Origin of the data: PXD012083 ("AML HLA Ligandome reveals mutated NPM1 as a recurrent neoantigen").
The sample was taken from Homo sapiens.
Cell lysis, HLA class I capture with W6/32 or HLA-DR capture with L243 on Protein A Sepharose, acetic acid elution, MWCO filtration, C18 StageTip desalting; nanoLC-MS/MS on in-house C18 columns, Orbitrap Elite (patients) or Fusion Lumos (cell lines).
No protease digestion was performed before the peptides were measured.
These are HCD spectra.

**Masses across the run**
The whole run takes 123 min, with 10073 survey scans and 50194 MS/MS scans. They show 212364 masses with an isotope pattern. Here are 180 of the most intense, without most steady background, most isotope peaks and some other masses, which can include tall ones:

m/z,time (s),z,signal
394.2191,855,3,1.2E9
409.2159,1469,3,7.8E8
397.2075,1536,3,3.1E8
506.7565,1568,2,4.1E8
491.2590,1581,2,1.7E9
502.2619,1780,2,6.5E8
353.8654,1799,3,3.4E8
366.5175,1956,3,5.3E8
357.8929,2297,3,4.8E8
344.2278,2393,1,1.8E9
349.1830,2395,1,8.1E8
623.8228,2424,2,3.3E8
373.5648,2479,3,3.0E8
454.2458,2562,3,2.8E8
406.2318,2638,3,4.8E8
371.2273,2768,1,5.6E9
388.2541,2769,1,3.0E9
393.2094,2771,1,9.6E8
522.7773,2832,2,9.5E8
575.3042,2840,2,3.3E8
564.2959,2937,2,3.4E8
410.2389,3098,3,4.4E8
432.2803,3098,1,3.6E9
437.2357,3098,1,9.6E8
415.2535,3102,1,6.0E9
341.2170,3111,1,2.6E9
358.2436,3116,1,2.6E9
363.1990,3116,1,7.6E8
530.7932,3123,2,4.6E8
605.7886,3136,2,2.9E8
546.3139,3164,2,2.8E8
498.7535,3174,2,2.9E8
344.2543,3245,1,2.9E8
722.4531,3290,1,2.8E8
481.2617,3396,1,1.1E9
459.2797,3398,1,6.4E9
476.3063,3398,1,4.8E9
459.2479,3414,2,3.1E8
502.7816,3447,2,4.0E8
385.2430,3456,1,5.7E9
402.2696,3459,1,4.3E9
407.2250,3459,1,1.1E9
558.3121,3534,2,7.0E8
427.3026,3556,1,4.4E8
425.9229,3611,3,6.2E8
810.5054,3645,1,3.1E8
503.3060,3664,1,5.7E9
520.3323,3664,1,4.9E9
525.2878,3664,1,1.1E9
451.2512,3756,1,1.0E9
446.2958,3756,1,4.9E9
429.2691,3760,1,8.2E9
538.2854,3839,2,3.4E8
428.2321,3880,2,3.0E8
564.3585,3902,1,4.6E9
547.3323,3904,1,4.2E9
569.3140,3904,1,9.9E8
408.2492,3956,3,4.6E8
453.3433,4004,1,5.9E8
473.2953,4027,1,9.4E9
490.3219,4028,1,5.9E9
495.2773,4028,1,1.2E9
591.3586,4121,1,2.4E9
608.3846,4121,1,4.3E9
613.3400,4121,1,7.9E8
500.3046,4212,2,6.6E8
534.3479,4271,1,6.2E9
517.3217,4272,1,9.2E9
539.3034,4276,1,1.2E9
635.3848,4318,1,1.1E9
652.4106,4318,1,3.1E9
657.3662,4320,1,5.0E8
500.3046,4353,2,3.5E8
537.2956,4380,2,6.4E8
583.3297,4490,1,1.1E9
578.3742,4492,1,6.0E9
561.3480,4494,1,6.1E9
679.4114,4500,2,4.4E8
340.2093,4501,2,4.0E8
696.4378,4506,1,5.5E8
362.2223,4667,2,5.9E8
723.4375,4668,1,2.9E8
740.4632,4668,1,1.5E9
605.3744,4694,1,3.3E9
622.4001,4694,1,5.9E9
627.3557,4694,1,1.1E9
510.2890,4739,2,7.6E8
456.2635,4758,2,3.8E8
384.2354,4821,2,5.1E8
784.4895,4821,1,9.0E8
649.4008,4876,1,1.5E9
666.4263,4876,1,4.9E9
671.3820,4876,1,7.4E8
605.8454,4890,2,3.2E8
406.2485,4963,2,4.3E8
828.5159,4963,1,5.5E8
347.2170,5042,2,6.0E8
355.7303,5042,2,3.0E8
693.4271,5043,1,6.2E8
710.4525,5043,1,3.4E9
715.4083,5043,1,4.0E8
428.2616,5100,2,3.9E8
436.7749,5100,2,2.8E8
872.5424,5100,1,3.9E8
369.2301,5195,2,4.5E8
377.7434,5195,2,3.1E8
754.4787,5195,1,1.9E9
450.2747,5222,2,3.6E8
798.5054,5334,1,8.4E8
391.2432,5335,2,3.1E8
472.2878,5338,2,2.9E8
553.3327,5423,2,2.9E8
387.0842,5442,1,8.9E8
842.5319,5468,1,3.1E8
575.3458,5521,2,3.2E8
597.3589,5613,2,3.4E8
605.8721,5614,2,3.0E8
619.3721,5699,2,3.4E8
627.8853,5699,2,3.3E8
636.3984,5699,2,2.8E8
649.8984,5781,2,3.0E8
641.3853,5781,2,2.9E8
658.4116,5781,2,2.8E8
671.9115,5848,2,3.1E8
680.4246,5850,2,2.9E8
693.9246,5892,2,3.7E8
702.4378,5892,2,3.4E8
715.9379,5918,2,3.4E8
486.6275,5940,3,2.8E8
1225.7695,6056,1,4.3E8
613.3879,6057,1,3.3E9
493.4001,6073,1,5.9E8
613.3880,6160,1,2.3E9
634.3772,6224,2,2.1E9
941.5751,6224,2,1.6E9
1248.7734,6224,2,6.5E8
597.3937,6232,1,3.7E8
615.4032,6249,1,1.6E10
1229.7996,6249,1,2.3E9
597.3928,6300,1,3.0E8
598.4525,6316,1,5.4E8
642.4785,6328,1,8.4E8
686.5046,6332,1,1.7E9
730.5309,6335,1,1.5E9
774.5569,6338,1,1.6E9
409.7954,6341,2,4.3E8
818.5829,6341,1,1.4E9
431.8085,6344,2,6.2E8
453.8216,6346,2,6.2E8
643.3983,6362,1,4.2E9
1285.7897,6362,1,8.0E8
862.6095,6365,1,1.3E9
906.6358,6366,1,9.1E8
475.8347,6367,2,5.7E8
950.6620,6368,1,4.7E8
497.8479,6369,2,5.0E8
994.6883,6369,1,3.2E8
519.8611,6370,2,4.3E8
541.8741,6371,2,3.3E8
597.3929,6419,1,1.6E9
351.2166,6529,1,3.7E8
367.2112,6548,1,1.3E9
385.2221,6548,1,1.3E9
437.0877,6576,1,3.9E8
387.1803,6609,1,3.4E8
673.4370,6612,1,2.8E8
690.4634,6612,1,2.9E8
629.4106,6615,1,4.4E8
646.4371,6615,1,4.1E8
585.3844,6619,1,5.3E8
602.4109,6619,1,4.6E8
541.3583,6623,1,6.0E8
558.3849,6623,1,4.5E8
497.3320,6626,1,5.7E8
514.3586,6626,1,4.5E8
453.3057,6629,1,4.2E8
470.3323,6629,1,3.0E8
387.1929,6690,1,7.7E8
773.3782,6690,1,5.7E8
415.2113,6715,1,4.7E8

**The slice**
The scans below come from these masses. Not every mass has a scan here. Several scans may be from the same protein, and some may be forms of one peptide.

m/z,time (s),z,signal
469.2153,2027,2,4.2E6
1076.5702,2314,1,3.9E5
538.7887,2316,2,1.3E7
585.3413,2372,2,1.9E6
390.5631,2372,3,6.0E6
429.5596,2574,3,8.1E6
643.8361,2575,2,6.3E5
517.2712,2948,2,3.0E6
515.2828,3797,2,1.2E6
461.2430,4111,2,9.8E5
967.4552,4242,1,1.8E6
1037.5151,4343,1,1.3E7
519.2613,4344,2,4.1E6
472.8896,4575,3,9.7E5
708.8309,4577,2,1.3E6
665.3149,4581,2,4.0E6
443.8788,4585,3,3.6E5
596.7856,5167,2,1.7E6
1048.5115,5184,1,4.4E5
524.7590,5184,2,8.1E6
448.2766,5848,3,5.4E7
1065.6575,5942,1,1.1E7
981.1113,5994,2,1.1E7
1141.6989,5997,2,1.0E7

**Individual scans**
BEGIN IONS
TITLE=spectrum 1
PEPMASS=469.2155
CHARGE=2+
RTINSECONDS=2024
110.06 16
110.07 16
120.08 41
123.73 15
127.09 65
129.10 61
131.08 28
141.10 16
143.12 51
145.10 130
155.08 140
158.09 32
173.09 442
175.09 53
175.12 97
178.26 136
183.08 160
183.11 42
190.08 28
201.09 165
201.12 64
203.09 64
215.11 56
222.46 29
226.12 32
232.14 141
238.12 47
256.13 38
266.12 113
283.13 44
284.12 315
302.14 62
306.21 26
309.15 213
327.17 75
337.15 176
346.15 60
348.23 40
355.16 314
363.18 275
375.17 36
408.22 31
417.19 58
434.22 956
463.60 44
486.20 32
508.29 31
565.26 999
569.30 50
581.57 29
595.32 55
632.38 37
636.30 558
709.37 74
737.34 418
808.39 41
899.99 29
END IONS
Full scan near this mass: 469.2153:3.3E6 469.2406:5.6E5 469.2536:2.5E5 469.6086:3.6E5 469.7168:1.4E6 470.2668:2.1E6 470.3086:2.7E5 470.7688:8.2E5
Fragment assignments: y1+ +R at 175.12, y2+ +G at 232.14, y3+ +M at 363.18, y4+ +A at 434.22, y5+ +M at 565.26, y5++ at 283.13, y6+ +A at 636.30, y7+ +T at 737.34, y8+ +A at 808.39, b2+ +EA at 201.09, b3+ +T at 302.14, y1-NH3+ at 158.09, y2-NH3+ at 215.11, y3-NH3+ at 346.15, y4-NH3+ at 417.19, b2-H2O+ at 183.08, b3-H2O+ at 284.12, b4-H2O+ at 355.16, b5-H2O+ at 486.20, a2+ at 173.09, AM-CO internal at 175.09, AM internal at 203.09, ATAM internal at 375.17
Candidate sequences: {"EATAMAMGR": "99%"}

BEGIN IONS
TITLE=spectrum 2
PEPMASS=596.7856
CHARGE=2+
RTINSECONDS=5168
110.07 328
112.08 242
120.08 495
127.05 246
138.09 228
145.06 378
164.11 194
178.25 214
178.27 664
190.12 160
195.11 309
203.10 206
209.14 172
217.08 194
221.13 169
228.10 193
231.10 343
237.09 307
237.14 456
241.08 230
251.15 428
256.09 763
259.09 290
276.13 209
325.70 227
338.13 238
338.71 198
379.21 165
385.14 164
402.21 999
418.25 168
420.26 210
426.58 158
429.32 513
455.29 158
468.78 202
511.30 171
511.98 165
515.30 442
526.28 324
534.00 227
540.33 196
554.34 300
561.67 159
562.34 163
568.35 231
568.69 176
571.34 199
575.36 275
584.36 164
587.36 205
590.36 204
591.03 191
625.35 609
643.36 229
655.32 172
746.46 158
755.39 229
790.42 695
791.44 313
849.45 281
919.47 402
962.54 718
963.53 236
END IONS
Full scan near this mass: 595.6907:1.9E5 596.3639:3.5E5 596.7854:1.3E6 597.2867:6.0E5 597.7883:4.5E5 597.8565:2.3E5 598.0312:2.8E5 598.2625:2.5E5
Fragment assignments: y3+ +HVF at 402.21, y4+ +I at 515.30, y5+ +Q at 643.36, y6+ +F at 790.42, y7+ +E at 919.47, b2+ +GS at 145.06, b2-H2O+ at 127.05, b3-H2O+ at 256.09, b4-H2O+ at 385.14, QIH internal at 379.21, FQIH internal at 526.28, imm(H) at 110.07, imm(F) at 120.08
Candidate sequences: {"GSEEFQIHVF": "99%"}

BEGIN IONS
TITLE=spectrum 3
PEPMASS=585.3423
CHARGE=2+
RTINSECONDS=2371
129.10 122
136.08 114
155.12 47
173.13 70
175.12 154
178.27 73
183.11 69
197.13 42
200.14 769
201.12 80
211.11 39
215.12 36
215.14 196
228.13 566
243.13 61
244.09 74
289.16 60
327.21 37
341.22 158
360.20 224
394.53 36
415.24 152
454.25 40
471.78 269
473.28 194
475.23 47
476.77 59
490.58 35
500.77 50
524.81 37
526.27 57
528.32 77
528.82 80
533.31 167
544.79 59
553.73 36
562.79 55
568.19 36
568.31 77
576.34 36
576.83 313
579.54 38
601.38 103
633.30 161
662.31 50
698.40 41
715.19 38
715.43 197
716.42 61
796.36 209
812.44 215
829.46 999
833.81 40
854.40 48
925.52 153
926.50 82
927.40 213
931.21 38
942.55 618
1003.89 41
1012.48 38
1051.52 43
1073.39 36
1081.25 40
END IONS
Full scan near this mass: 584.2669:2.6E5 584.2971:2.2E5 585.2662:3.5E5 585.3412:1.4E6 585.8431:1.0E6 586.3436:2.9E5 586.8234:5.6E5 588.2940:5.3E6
Fragment assignments: y1+ +R at 175.12, y2+ +N at 289.16, y3+ +A at 360.20, y4+ +I at 473.28, y5+ +K at 601.38, y7+ +NN at 829.46, y7++ at 415.24, y8+ +I at 942.55, y8++ at 471.78, y9++ +L at 528.32, b2+ +NL at 228.13, b3+ +I at 341.22, y6-NH3+ at 698.40, y7-NH3+ at 812.44, y8-NH3+ at 925.52, b2-NH3+ at 211.11, a2+ at 200.14, precursor-H2O++ at 576.34, precursor-NH3++ at 576.83, y9++ 13C at 528.82
Candidate sequences: {"NLINNKIANR": "99%"}

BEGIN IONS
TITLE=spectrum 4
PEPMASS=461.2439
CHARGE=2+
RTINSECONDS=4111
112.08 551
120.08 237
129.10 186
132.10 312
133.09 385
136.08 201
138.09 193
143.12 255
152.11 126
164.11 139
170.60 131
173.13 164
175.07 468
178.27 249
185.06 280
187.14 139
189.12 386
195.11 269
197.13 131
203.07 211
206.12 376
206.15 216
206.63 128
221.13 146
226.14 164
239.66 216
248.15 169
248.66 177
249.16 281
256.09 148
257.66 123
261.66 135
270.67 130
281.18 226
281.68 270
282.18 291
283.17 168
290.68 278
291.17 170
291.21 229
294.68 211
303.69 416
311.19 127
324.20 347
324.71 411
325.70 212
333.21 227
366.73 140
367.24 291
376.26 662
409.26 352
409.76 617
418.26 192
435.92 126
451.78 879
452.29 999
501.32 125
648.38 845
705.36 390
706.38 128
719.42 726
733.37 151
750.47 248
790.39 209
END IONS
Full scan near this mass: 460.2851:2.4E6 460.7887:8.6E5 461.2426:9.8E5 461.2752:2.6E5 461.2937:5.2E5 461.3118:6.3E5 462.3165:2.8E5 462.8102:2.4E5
Fragment assignments: y1+ +L at 132.10, y2+ +G at 189.12, y5+ +RGV at 501.32, y6+ +F at 648.38, y7+ +A at 719.42, b2+ +DS at 203.07, b7+ at 733.37, b8+ +G at 790.39, b2-H2O+ at 185.06, b3-H2O+ at 256.09, a2+ at 175.07, imm(F) at 120.08
Candidate sequences: {"DSAFRGVGL": "99%"}

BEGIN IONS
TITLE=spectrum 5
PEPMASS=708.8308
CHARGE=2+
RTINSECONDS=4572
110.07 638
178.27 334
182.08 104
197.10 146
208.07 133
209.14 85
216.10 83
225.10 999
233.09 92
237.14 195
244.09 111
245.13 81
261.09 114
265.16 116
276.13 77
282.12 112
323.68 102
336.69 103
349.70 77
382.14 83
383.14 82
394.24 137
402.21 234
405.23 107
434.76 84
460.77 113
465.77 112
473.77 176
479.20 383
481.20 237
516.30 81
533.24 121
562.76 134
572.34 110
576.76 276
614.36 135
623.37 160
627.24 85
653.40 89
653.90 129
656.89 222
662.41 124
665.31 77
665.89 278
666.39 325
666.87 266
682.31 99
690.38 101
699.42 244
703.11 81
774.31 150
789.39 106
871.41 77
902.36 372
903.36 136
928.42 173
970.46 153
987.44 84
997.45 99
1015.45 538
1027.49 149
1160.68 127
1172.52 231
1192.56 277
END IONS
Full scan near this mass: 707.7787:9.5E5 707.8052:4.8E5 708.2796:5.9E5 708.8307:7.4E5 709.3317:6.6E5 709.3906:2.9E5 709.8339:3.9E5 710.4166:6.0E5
Fragment assignments: y2+ +VF at 265.16, y3+ +H at 402.21, y10+ at 1192.56, y11++ +H at 665.31, b2+ +SH at 225.10, b3+ +G at 282.12, b6+ +SEE at 627.24, b7+ +F at 774.31, b8+ +Q at 902.36, b9+ +I at 1015.45, b10++ +H at 576.76, b9-H2O+ at 997.45, a2+ at 197.10, imm(H) at 110.07
Candidate sequences: {"SHGSEEFQIHVF": "99%"}

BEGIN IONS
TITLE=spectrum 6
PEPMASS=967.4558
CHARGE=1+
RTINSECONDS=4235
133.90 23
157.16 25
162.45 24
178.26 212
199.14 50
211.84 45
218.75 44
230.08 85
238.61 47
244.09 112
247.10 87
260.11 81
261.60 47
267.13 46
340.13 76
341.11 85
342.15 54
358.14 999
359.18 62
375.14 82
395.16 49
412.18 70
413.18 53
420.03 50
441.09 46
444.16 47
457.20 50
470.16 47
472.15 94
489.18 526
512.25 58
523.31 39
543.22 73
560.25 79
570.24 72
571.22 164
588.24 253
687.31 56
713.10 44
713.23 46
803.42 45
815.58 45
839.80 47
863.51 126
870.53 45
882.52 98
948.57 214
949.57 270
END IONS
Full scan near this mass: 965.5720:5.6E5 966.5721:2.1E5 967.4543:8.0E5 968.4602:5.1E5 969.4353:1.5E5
Fragment assignments: b2+ +ND at 230.08, b3+ +Q at 358.14, b4+ +M at 489.18, b5+ +V at 588.24, b6+ +V at 687.31, b4-NH3+ at 472.15, b5-NH3+ at 571.22, a5+ at 560.25, VV internal at 199.14, DQ internal at 244.09, QM internal at 260.11, QMV internal at 359.18, DQM internal at 375.14
Candidate sequences: {"NDQMVVVY": "98%"}

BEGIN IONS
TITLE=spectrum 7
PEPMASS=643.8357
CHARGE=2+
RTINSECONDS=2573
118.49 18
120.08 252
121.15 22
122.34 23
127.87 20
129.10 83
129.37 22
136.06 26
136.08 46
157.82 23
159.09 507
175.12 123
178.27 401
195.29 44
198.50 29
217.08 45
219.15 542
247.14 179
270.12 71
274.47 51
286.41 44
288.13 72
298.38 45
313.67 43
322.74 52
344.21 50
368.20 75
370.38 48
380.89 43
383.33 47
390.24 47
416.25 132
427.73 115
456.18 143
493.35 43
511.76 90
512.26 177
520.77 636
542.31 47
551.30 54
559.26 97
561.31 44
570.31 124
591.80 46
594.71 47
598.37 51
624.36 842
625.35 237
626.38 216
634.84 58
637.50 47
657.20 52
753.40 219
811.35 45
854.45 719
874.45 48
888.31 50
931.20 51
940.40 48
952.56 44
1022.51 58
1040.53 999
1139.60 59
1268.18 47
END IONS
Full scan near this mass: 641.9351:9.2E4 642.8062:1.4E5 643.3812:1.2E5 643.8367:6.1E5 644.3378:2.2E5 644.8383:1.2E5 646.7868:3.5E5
Fragment assignments: y1+ +R at 175.12, y3+ +SK at 390.24, y5+ +PH at 624.36, y6+ +E at 753.40, y7+ +T at 854.45, y7++ at 427.73, y8+ +W at 1040.53, y8++ at 520.77, y9+ +V at 1139.60, y9++ at 570.31, b2+ +FV at 247.14, y6-H2O++ at 368.20, y8-H2O+ at 1022.51, y8-H2O++ at 511.76, y8-NH3++ at 512.26, a2+ at 219.15, WT-H2O internal at 270.12, WT internal at 288.13, imm(F) at 120.08, imm(W) at 159.09
Candidate sequences: {"FVWTEPHSKR": "99%"}

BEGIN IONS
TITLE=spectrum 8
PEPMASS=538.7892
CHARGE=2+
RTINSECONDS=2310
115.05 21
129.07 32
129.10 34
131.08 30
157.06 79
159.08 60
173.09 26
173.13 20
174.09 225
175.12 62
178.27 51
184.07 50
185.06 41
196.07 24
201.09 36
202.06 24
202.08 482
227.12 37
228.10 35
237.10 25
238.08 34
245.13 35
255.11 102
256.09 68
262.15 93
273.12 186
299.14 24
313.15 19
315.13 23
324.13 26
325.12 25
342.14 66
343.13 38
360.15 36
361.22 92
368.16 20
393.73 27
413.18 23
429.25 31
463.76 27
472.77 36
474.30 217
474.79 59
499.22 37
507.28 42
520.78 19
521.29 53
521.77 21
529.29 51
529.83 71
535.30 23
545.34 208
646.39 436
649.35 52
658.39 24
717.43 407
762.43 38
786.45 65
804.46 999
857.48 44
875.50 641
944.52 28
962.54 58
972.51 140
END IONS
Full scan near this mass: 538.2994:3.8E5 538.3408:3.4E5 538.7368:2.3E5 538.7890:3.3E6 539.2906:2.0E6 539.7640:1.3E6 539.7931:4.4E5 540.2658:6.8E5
Fragment assignments: y1+ +R at 175.12, y2+ +S at 262.15, y3+ +V at 361.22, y4+ +L at 474.30, y5+ +A at 545.34, y6+ +T at 646.39, y7+ +A at 717.43, y8+ +S at 804.46, y9+ +A at 875.50, y10+ +S at 962.54, b2+ +NS at 202.08, b3+ +A at 273.12, b4+ +S at 360.15, y8-H2O+ at 786.45, y8-H2O++ at 393.73, y9-H2O+ at 857.48, y9-H2O++ at 429.25, y10-H2O+ at 944.52, y10-H2O++ at 472.77, b2-H2O+ at 184.07, b2-NH3+ at 185.06, b3-H2O+ at 255.11, b3-NH3+ at 256.09, b4-H2O+ at 342.14, b4-NH3+ at 343.13, b5-H2O+ at 413.18, a2+ at 174.09, a3+ at 245.13, SA-CO internal at 131.08, SA internal at 159.08, AT internal at 173.09
Candidate sequences: {"NSASATALVSR": "99%"}

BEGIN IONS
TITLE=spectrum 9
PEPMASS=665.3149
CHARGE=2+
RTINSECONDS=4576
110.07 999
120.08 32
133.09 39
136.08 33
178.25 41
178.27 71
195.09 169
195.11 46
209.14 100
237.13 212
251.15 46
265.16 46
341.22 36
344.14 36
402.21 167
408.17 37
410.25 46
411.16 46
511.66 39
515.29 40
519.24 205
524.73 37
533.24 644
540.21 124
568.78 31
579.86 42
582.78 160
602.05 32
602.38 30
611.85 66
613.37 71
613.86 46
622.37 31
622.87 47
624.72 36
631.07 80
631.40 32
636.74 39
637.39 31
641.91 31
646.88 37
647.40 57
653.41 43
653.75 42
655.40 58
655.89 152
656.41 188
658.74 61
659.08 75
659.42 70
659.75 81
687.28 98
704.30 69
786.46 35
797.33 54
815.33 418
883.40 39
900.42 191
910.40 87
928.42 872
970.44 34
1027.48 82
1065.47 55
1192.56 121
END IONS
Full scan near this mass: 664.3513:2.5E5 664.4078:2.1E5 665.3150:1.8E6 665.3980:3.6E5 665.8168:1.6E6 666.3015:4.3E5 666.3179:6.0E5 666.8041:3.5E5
Relative to scan 5, this peptide measures about 87.03 Da lighter. Recurring here: that scan's y2+, y3+ and y10+. Moved by the same mass: scan 5's b3+ to 195.09 (b2+ here), b6+ to 540.21 (b5+ here), b7+ to 687.28 (b6+ here), b8+ to 815.33 (b7+ here), b9+ to 928.42 (b8+ here).
Fragment assignments: y2+ +VF at 265.16, y3+ +H at 402.21, y4+ +I at 515.29, y10+ at 1192.56, b2+ +HG at 195.09, b4+ +SE at 411.16, b5+ +E at 540.21, b6+ +F at 687.28, b6++ at 344.14, b7+ +Q at 815.33, b7++ at 408.17, b8+ +I at 928.42, b9+ +H at 1065.47, b9++ at 533.24, b10++ +V at 582.78, b7-H2O+ at 797.33, b8-H2O+ at 910.40, b9-NH3++ at 524.73, a8+ at 900.42, HV-CO internal at 209.14, HV internal at 237.13, IH internal at 251.15, imm(H) at 110.07, imm(F) at 120.08
Candidate sequences: {"HGSEEFQIHVF": "99%"}

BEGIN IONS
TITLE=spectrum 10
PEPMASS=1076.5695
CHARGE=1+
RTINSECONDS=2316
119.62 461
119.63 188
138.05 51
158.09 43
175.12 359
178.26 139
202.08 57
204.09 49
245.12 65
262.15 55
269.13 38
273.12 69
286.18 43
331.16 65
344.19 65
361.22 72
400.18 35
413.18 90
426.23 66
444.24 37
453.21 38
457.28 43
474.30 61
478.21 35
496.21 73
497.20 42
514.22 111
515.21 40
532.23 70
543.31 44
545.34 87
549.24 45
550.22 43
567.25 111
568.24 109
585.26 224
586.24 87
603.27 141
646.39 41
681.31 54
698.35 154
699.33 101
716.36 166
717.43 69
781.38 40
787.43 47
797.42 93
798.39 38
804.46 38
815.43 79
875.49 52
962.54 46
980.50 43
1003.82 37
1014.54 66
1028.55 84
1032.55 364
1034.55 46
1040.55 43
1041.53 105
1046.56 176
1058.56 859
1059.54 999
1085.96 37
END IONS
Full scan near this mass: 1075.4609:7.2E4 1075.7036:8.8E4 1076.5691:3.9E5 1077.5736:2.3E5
The same neutral mass as scan 8, in a different charge state and at about the same time. Shared peaks include scan 8's y3+, y4+, y5+, y6+, y7+, y8+, y9+ and y10+.
Fragment assignments: y1+ +R at 175.12, y2+ +S at 262.15, y3+ +V at 361.22, y4+ +L at 474.30, y5+ +A at 545.34, y6+ +T at 646.39, y7+ +A at 717.43, y8+ +S at 804.46, y9+ +A at 875.49, y10+ +S at 962.54, b2+ +NS at 202.08, b3+ +A at 273.12, b6+ +SAT at 532.23, b7+ +A at 603.27, b8+ +L at 716.36, b9+ +V at 815.43, y8-NH3+ at 787.43, b5-H2O+ at 413.18, b6-H2O+ at 514.22, b6-NH3+ at 515.21, b7-H2O+ at 585.26, b7-NH3+ at 586.24, b8-H2O+ at 698.35, b8-NH3+ at 699.33, b9-H2O+ at 797.42, b9-NH3+ at 798.39, a3+ at 245.12, precursor-H2O+ at 1058.56, precursor-NH3+ at 1059.54, TAL internal at 286.18, ASAT internal at 331.16
Candidate sequences: {"NSASATALVSR": "99%"}

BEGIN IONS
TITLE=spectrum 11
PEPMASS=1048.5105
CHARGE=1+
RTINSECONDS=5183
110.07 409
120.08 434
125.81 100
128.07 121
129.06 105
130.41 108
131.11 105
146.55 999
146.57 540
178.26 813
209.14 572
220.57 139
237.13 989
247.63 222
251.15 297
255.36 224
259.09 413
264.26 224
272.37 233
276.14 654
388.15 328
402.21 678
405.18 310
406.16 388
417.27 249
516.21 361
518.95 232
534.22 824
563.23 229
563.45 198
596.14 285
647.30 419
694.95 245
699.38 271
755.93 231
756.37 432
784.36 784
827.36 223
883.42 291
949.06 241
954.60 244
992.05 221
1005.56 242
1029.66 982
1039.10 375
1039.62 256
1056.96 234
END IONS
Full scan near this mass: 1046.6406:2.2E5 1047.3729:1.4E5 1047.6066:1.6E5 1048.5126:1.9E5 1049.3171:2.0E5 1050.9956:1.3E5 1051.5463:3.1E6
Against scan 9, this peptide measures about 281.11 Da lighter. Shared peaks include that scan's y3+. Shifted by that mass: scan 9's b5+ to 259.09 (b2+ here), b6+ to 406.16 (b3+ here), b7+ to 534.22 (b4+ here), b8+ to 647.30 (b5+ here), b9+ to 784.36 (b6+ here).
Fragment assignments: y3+ +HVF at 402.21, b2+ +EE at 259.09, b3+ +F at 406.16, b4+ +Q at 534.22, b5+ +I at 647.30, b6+ +H at 784.36, b7+ +V at 883.42, b4-H2O+ at 516.21, a6+ at 756.37, EFQ internal at 405.18, imm(H) at 110.07, imm(F) at 120.08
Candidate sequences: {"EEFQIHVF": "99%"}

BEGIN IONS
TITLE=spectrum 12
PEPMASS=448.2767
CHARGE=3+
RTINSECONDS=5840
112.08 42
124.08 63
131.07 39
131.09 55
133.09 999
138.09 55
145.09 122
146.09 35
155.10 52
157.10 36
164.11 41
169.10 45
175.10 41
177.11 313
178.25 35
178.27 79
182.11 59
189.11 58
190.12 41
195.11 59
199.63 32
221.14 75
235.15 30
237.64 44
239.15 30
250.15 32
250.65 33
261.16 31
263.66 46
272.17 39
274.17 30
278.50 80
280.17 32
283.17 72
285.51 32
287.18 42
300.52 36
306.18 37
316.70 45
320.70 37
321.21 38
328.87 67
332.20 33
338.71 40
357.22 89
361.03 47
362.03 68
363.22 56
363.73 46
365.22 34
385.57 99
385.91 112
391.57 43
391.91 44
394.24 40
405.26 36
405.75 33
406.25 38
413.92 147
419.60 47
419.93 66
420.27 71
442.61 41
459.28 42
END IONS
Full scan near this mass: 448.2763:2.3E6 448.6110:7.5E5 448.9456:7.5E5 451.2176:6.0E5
Fragment assignments: -
Candidate sequences: no peptide assigned

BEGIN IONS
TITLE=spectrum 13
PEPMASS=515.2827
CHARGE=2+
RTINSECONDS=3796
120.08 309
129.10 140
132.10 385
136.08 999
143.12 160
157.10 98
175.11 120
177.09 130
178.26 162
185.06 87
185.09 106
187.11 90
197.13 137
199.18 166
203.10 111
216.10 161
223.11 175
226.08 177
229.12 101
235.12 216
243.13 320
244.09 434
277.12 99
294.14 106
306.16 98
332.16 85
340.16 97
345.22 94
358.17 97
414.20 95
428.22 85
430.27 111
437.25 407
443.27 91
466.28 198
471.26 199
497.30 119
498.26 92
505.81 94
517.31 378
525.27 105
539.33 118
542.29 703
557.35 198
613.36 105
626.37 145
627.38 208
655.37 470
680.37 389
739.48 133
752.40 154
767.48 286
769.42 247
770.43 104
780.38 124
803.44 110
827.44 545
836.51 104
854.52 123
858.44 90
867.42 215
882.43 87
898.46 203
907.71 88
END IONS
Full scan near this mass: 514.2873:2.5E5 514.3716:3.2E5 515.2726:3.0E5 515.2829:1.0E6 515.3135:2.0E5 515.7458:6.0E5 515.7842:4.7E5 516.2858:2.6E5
Fragment assignments: y1+ +L at 132.10, b3+ +KND at 358.17, b4+ +I at 471.26, b5+ +A at 542.29, b6+ +I at 655.37, b7+ +N at 769.42, b8+ +E at 898.46, y2-H2O+ at 243.13, b3-H2O+ at 340.16, b5-NH3+ at 525.27, b7-NH3+ at 752.40, a6+ at 627.38, NDIA internal at 414.20
Candidate sequences: {"KNDIAINEL": "99%"}

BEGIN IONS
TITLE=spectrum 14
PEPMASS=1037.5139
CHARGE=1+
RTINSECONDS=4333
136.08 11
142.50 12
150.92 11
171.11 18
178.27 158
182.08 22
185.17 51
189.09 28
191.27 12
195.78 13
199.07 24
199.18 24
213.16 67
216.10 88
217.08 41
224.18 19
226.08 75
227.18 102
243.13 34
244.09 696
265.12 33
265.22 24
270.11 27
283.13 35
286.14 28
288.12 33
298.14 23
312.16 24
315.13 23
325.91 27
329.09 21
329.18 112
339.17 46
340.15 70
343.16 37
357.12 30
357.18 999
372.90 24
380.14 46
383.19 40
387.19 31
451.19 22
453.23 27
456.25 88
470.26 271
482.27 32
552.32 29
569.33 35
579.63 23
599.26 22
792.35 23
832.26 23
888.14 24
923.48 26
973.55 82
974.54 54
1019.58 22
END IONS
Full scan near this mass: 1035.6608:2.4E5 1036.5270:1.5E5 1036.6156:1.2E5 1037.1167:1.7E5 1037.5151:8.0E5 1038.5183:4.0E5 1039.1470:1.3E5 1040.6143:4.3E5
Fragment assignments: y1+ +Y at 182.08, y2+ +T at 283.13, y8+ at 923.48, b2+ +NE at 244.09, b3+ +I at 357.18, b4+ +L at 470.26, b5+ +V at 569.33, y2-H2O+ at 265.12, y3-H2O+ at 380.14, b4-NH3+ at 453.23, a2+ at 216.10, a3+ at 329.18, VA internal at 171.11, LV-CO internal at 185.17, DT-CO internal at 189.09, DT-H2O internal at 199.07, IL-CO internal at 199.18, LV internal at 213.16, DT internal at 217.08, IL internal at 227.18, EI internal at 243.13, ADT-H2O internal at 270.11, VAD internal at 286.14, ADT internal at 288.12, VADT internal at 387.19, imm(Y) at 136.08
Candidate sequences: {"NEILVADTY": "99%"}

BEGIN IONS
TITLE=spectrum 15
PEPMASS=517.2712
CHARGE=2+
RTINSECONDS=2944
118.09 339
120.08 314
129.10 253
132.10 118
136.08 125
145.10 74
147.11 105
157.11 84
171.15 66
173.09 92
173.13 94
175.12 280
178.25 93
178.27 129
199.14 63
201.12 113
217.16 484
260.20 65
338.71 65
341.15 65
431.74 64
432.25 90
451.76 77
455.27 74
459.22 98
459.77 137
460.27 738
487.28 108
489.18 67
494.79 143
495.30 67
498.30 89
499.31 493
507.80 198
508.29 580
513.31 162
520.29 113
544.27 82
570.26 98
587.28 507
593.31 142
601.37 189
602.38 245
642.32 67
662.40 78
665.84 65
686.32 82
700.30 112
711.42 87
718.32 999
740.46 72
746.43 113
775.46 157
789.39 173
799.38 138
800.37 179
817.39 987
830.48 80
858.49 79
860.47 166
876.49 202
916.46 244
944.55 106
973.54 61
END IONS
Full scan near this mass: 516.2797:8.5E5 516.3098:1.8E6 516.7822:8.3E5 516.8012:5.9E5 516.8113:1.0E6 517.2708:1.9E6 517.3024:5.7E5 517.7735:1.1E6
Fragment assignments: y1+ +V at 118.09, y2+ +V at 217.16, b4+ at 459.22, b5+ +Q at 587.28, b6+ +M at 718.32, b7+ +V at 817.39, b8+ +V at 916.46, y2-H2O+ at 199.14, b5-NH3+ at 570.26, b6-H2O+ at 700.30, b7-H2O+ at 799.38, b7-NH3+ at 800.37, a7+ at 789.39, NDQM internal at 489.18
Candidate sequences: {"KTNDQMVVV": "99%"}

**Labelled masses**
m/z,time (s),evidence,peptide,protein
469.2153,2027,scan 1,EATAMAMGR,GATAD2A
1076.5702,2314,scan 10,NSASATALVSR,GATAD2A
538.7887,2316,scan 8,NSASATALVSR,GATAD2A
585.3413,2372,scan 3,NLINNKIANR,PSMD7
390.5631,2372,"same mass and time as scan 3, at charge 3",NLINNKIANR,PSMD7
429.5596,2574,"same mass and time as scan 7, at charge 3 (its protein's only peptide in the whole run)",FVWTEPHSKR,NMD3 (rests on one peptide)
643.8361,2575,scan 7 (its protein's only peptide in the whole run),FVWTEPHSKR,NMD3 (rests on one peptide)
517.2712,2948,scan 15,KTNDQMVVV,PSMD7
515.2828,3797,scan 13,KNDIAINEL,PSMD7
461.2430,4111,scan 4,DSAFRGVGL,CGAS
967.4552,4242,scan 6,NDQMVVVY,PSMD7
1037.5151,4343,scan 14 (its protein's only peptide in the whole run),NEILVADTY,RBBP8 (rests on one peptide)
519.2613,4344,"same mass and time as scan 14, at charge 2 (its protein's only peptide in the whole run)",NEILVADTY,RBBP8 (rests on one peptide)
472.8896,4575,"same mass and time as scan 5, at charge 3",SHGSEEFQIHVF,RABGAP1L
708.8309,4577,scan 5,SHGSEEFQIHVF,RABGAP1L
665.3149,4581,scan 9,HGSEEFQIHVF,RABGAP1L
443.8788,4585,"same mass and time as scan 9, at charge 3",HGSEEFQIHVF,RABGAP1L
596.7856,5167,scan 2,GSEEFQIHVF,RABGAP1L
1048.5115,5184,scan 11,EEFQIHVF,RABGAP1L
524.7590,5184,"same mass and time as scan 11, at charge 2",EEFQIHVF,RABGAP1L
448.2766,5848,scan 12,"likely a PEG-type polymer or detergent, one of a series 44.026 Da apart in neutral mass",-
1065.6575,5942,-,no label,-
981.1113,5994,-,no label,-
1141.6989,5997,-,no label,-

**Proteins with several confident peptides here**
- Scans 1, 8 and 10: 2 peptides of Transcriptional repressor p66-alpha (GATAD2A, Q86YP4). These scans cover residues 65-73 and 553-563 of its 633 residues.
- Scans 2, 5, 9 and 11: 4 peptides of Rab GTPase-activating protein 1-like (RABGAP1L, Q5R372). These scans cover residues 221-232 of its 815 residues.
- Scans 3, 6, 13 and 15: 4 peptides of 26S proteasome non-ATPase regulatory subunit 7 (PSMD7, P51665). These scans cover residues 103-111, 252-261 and 274-283 of its 324 residues.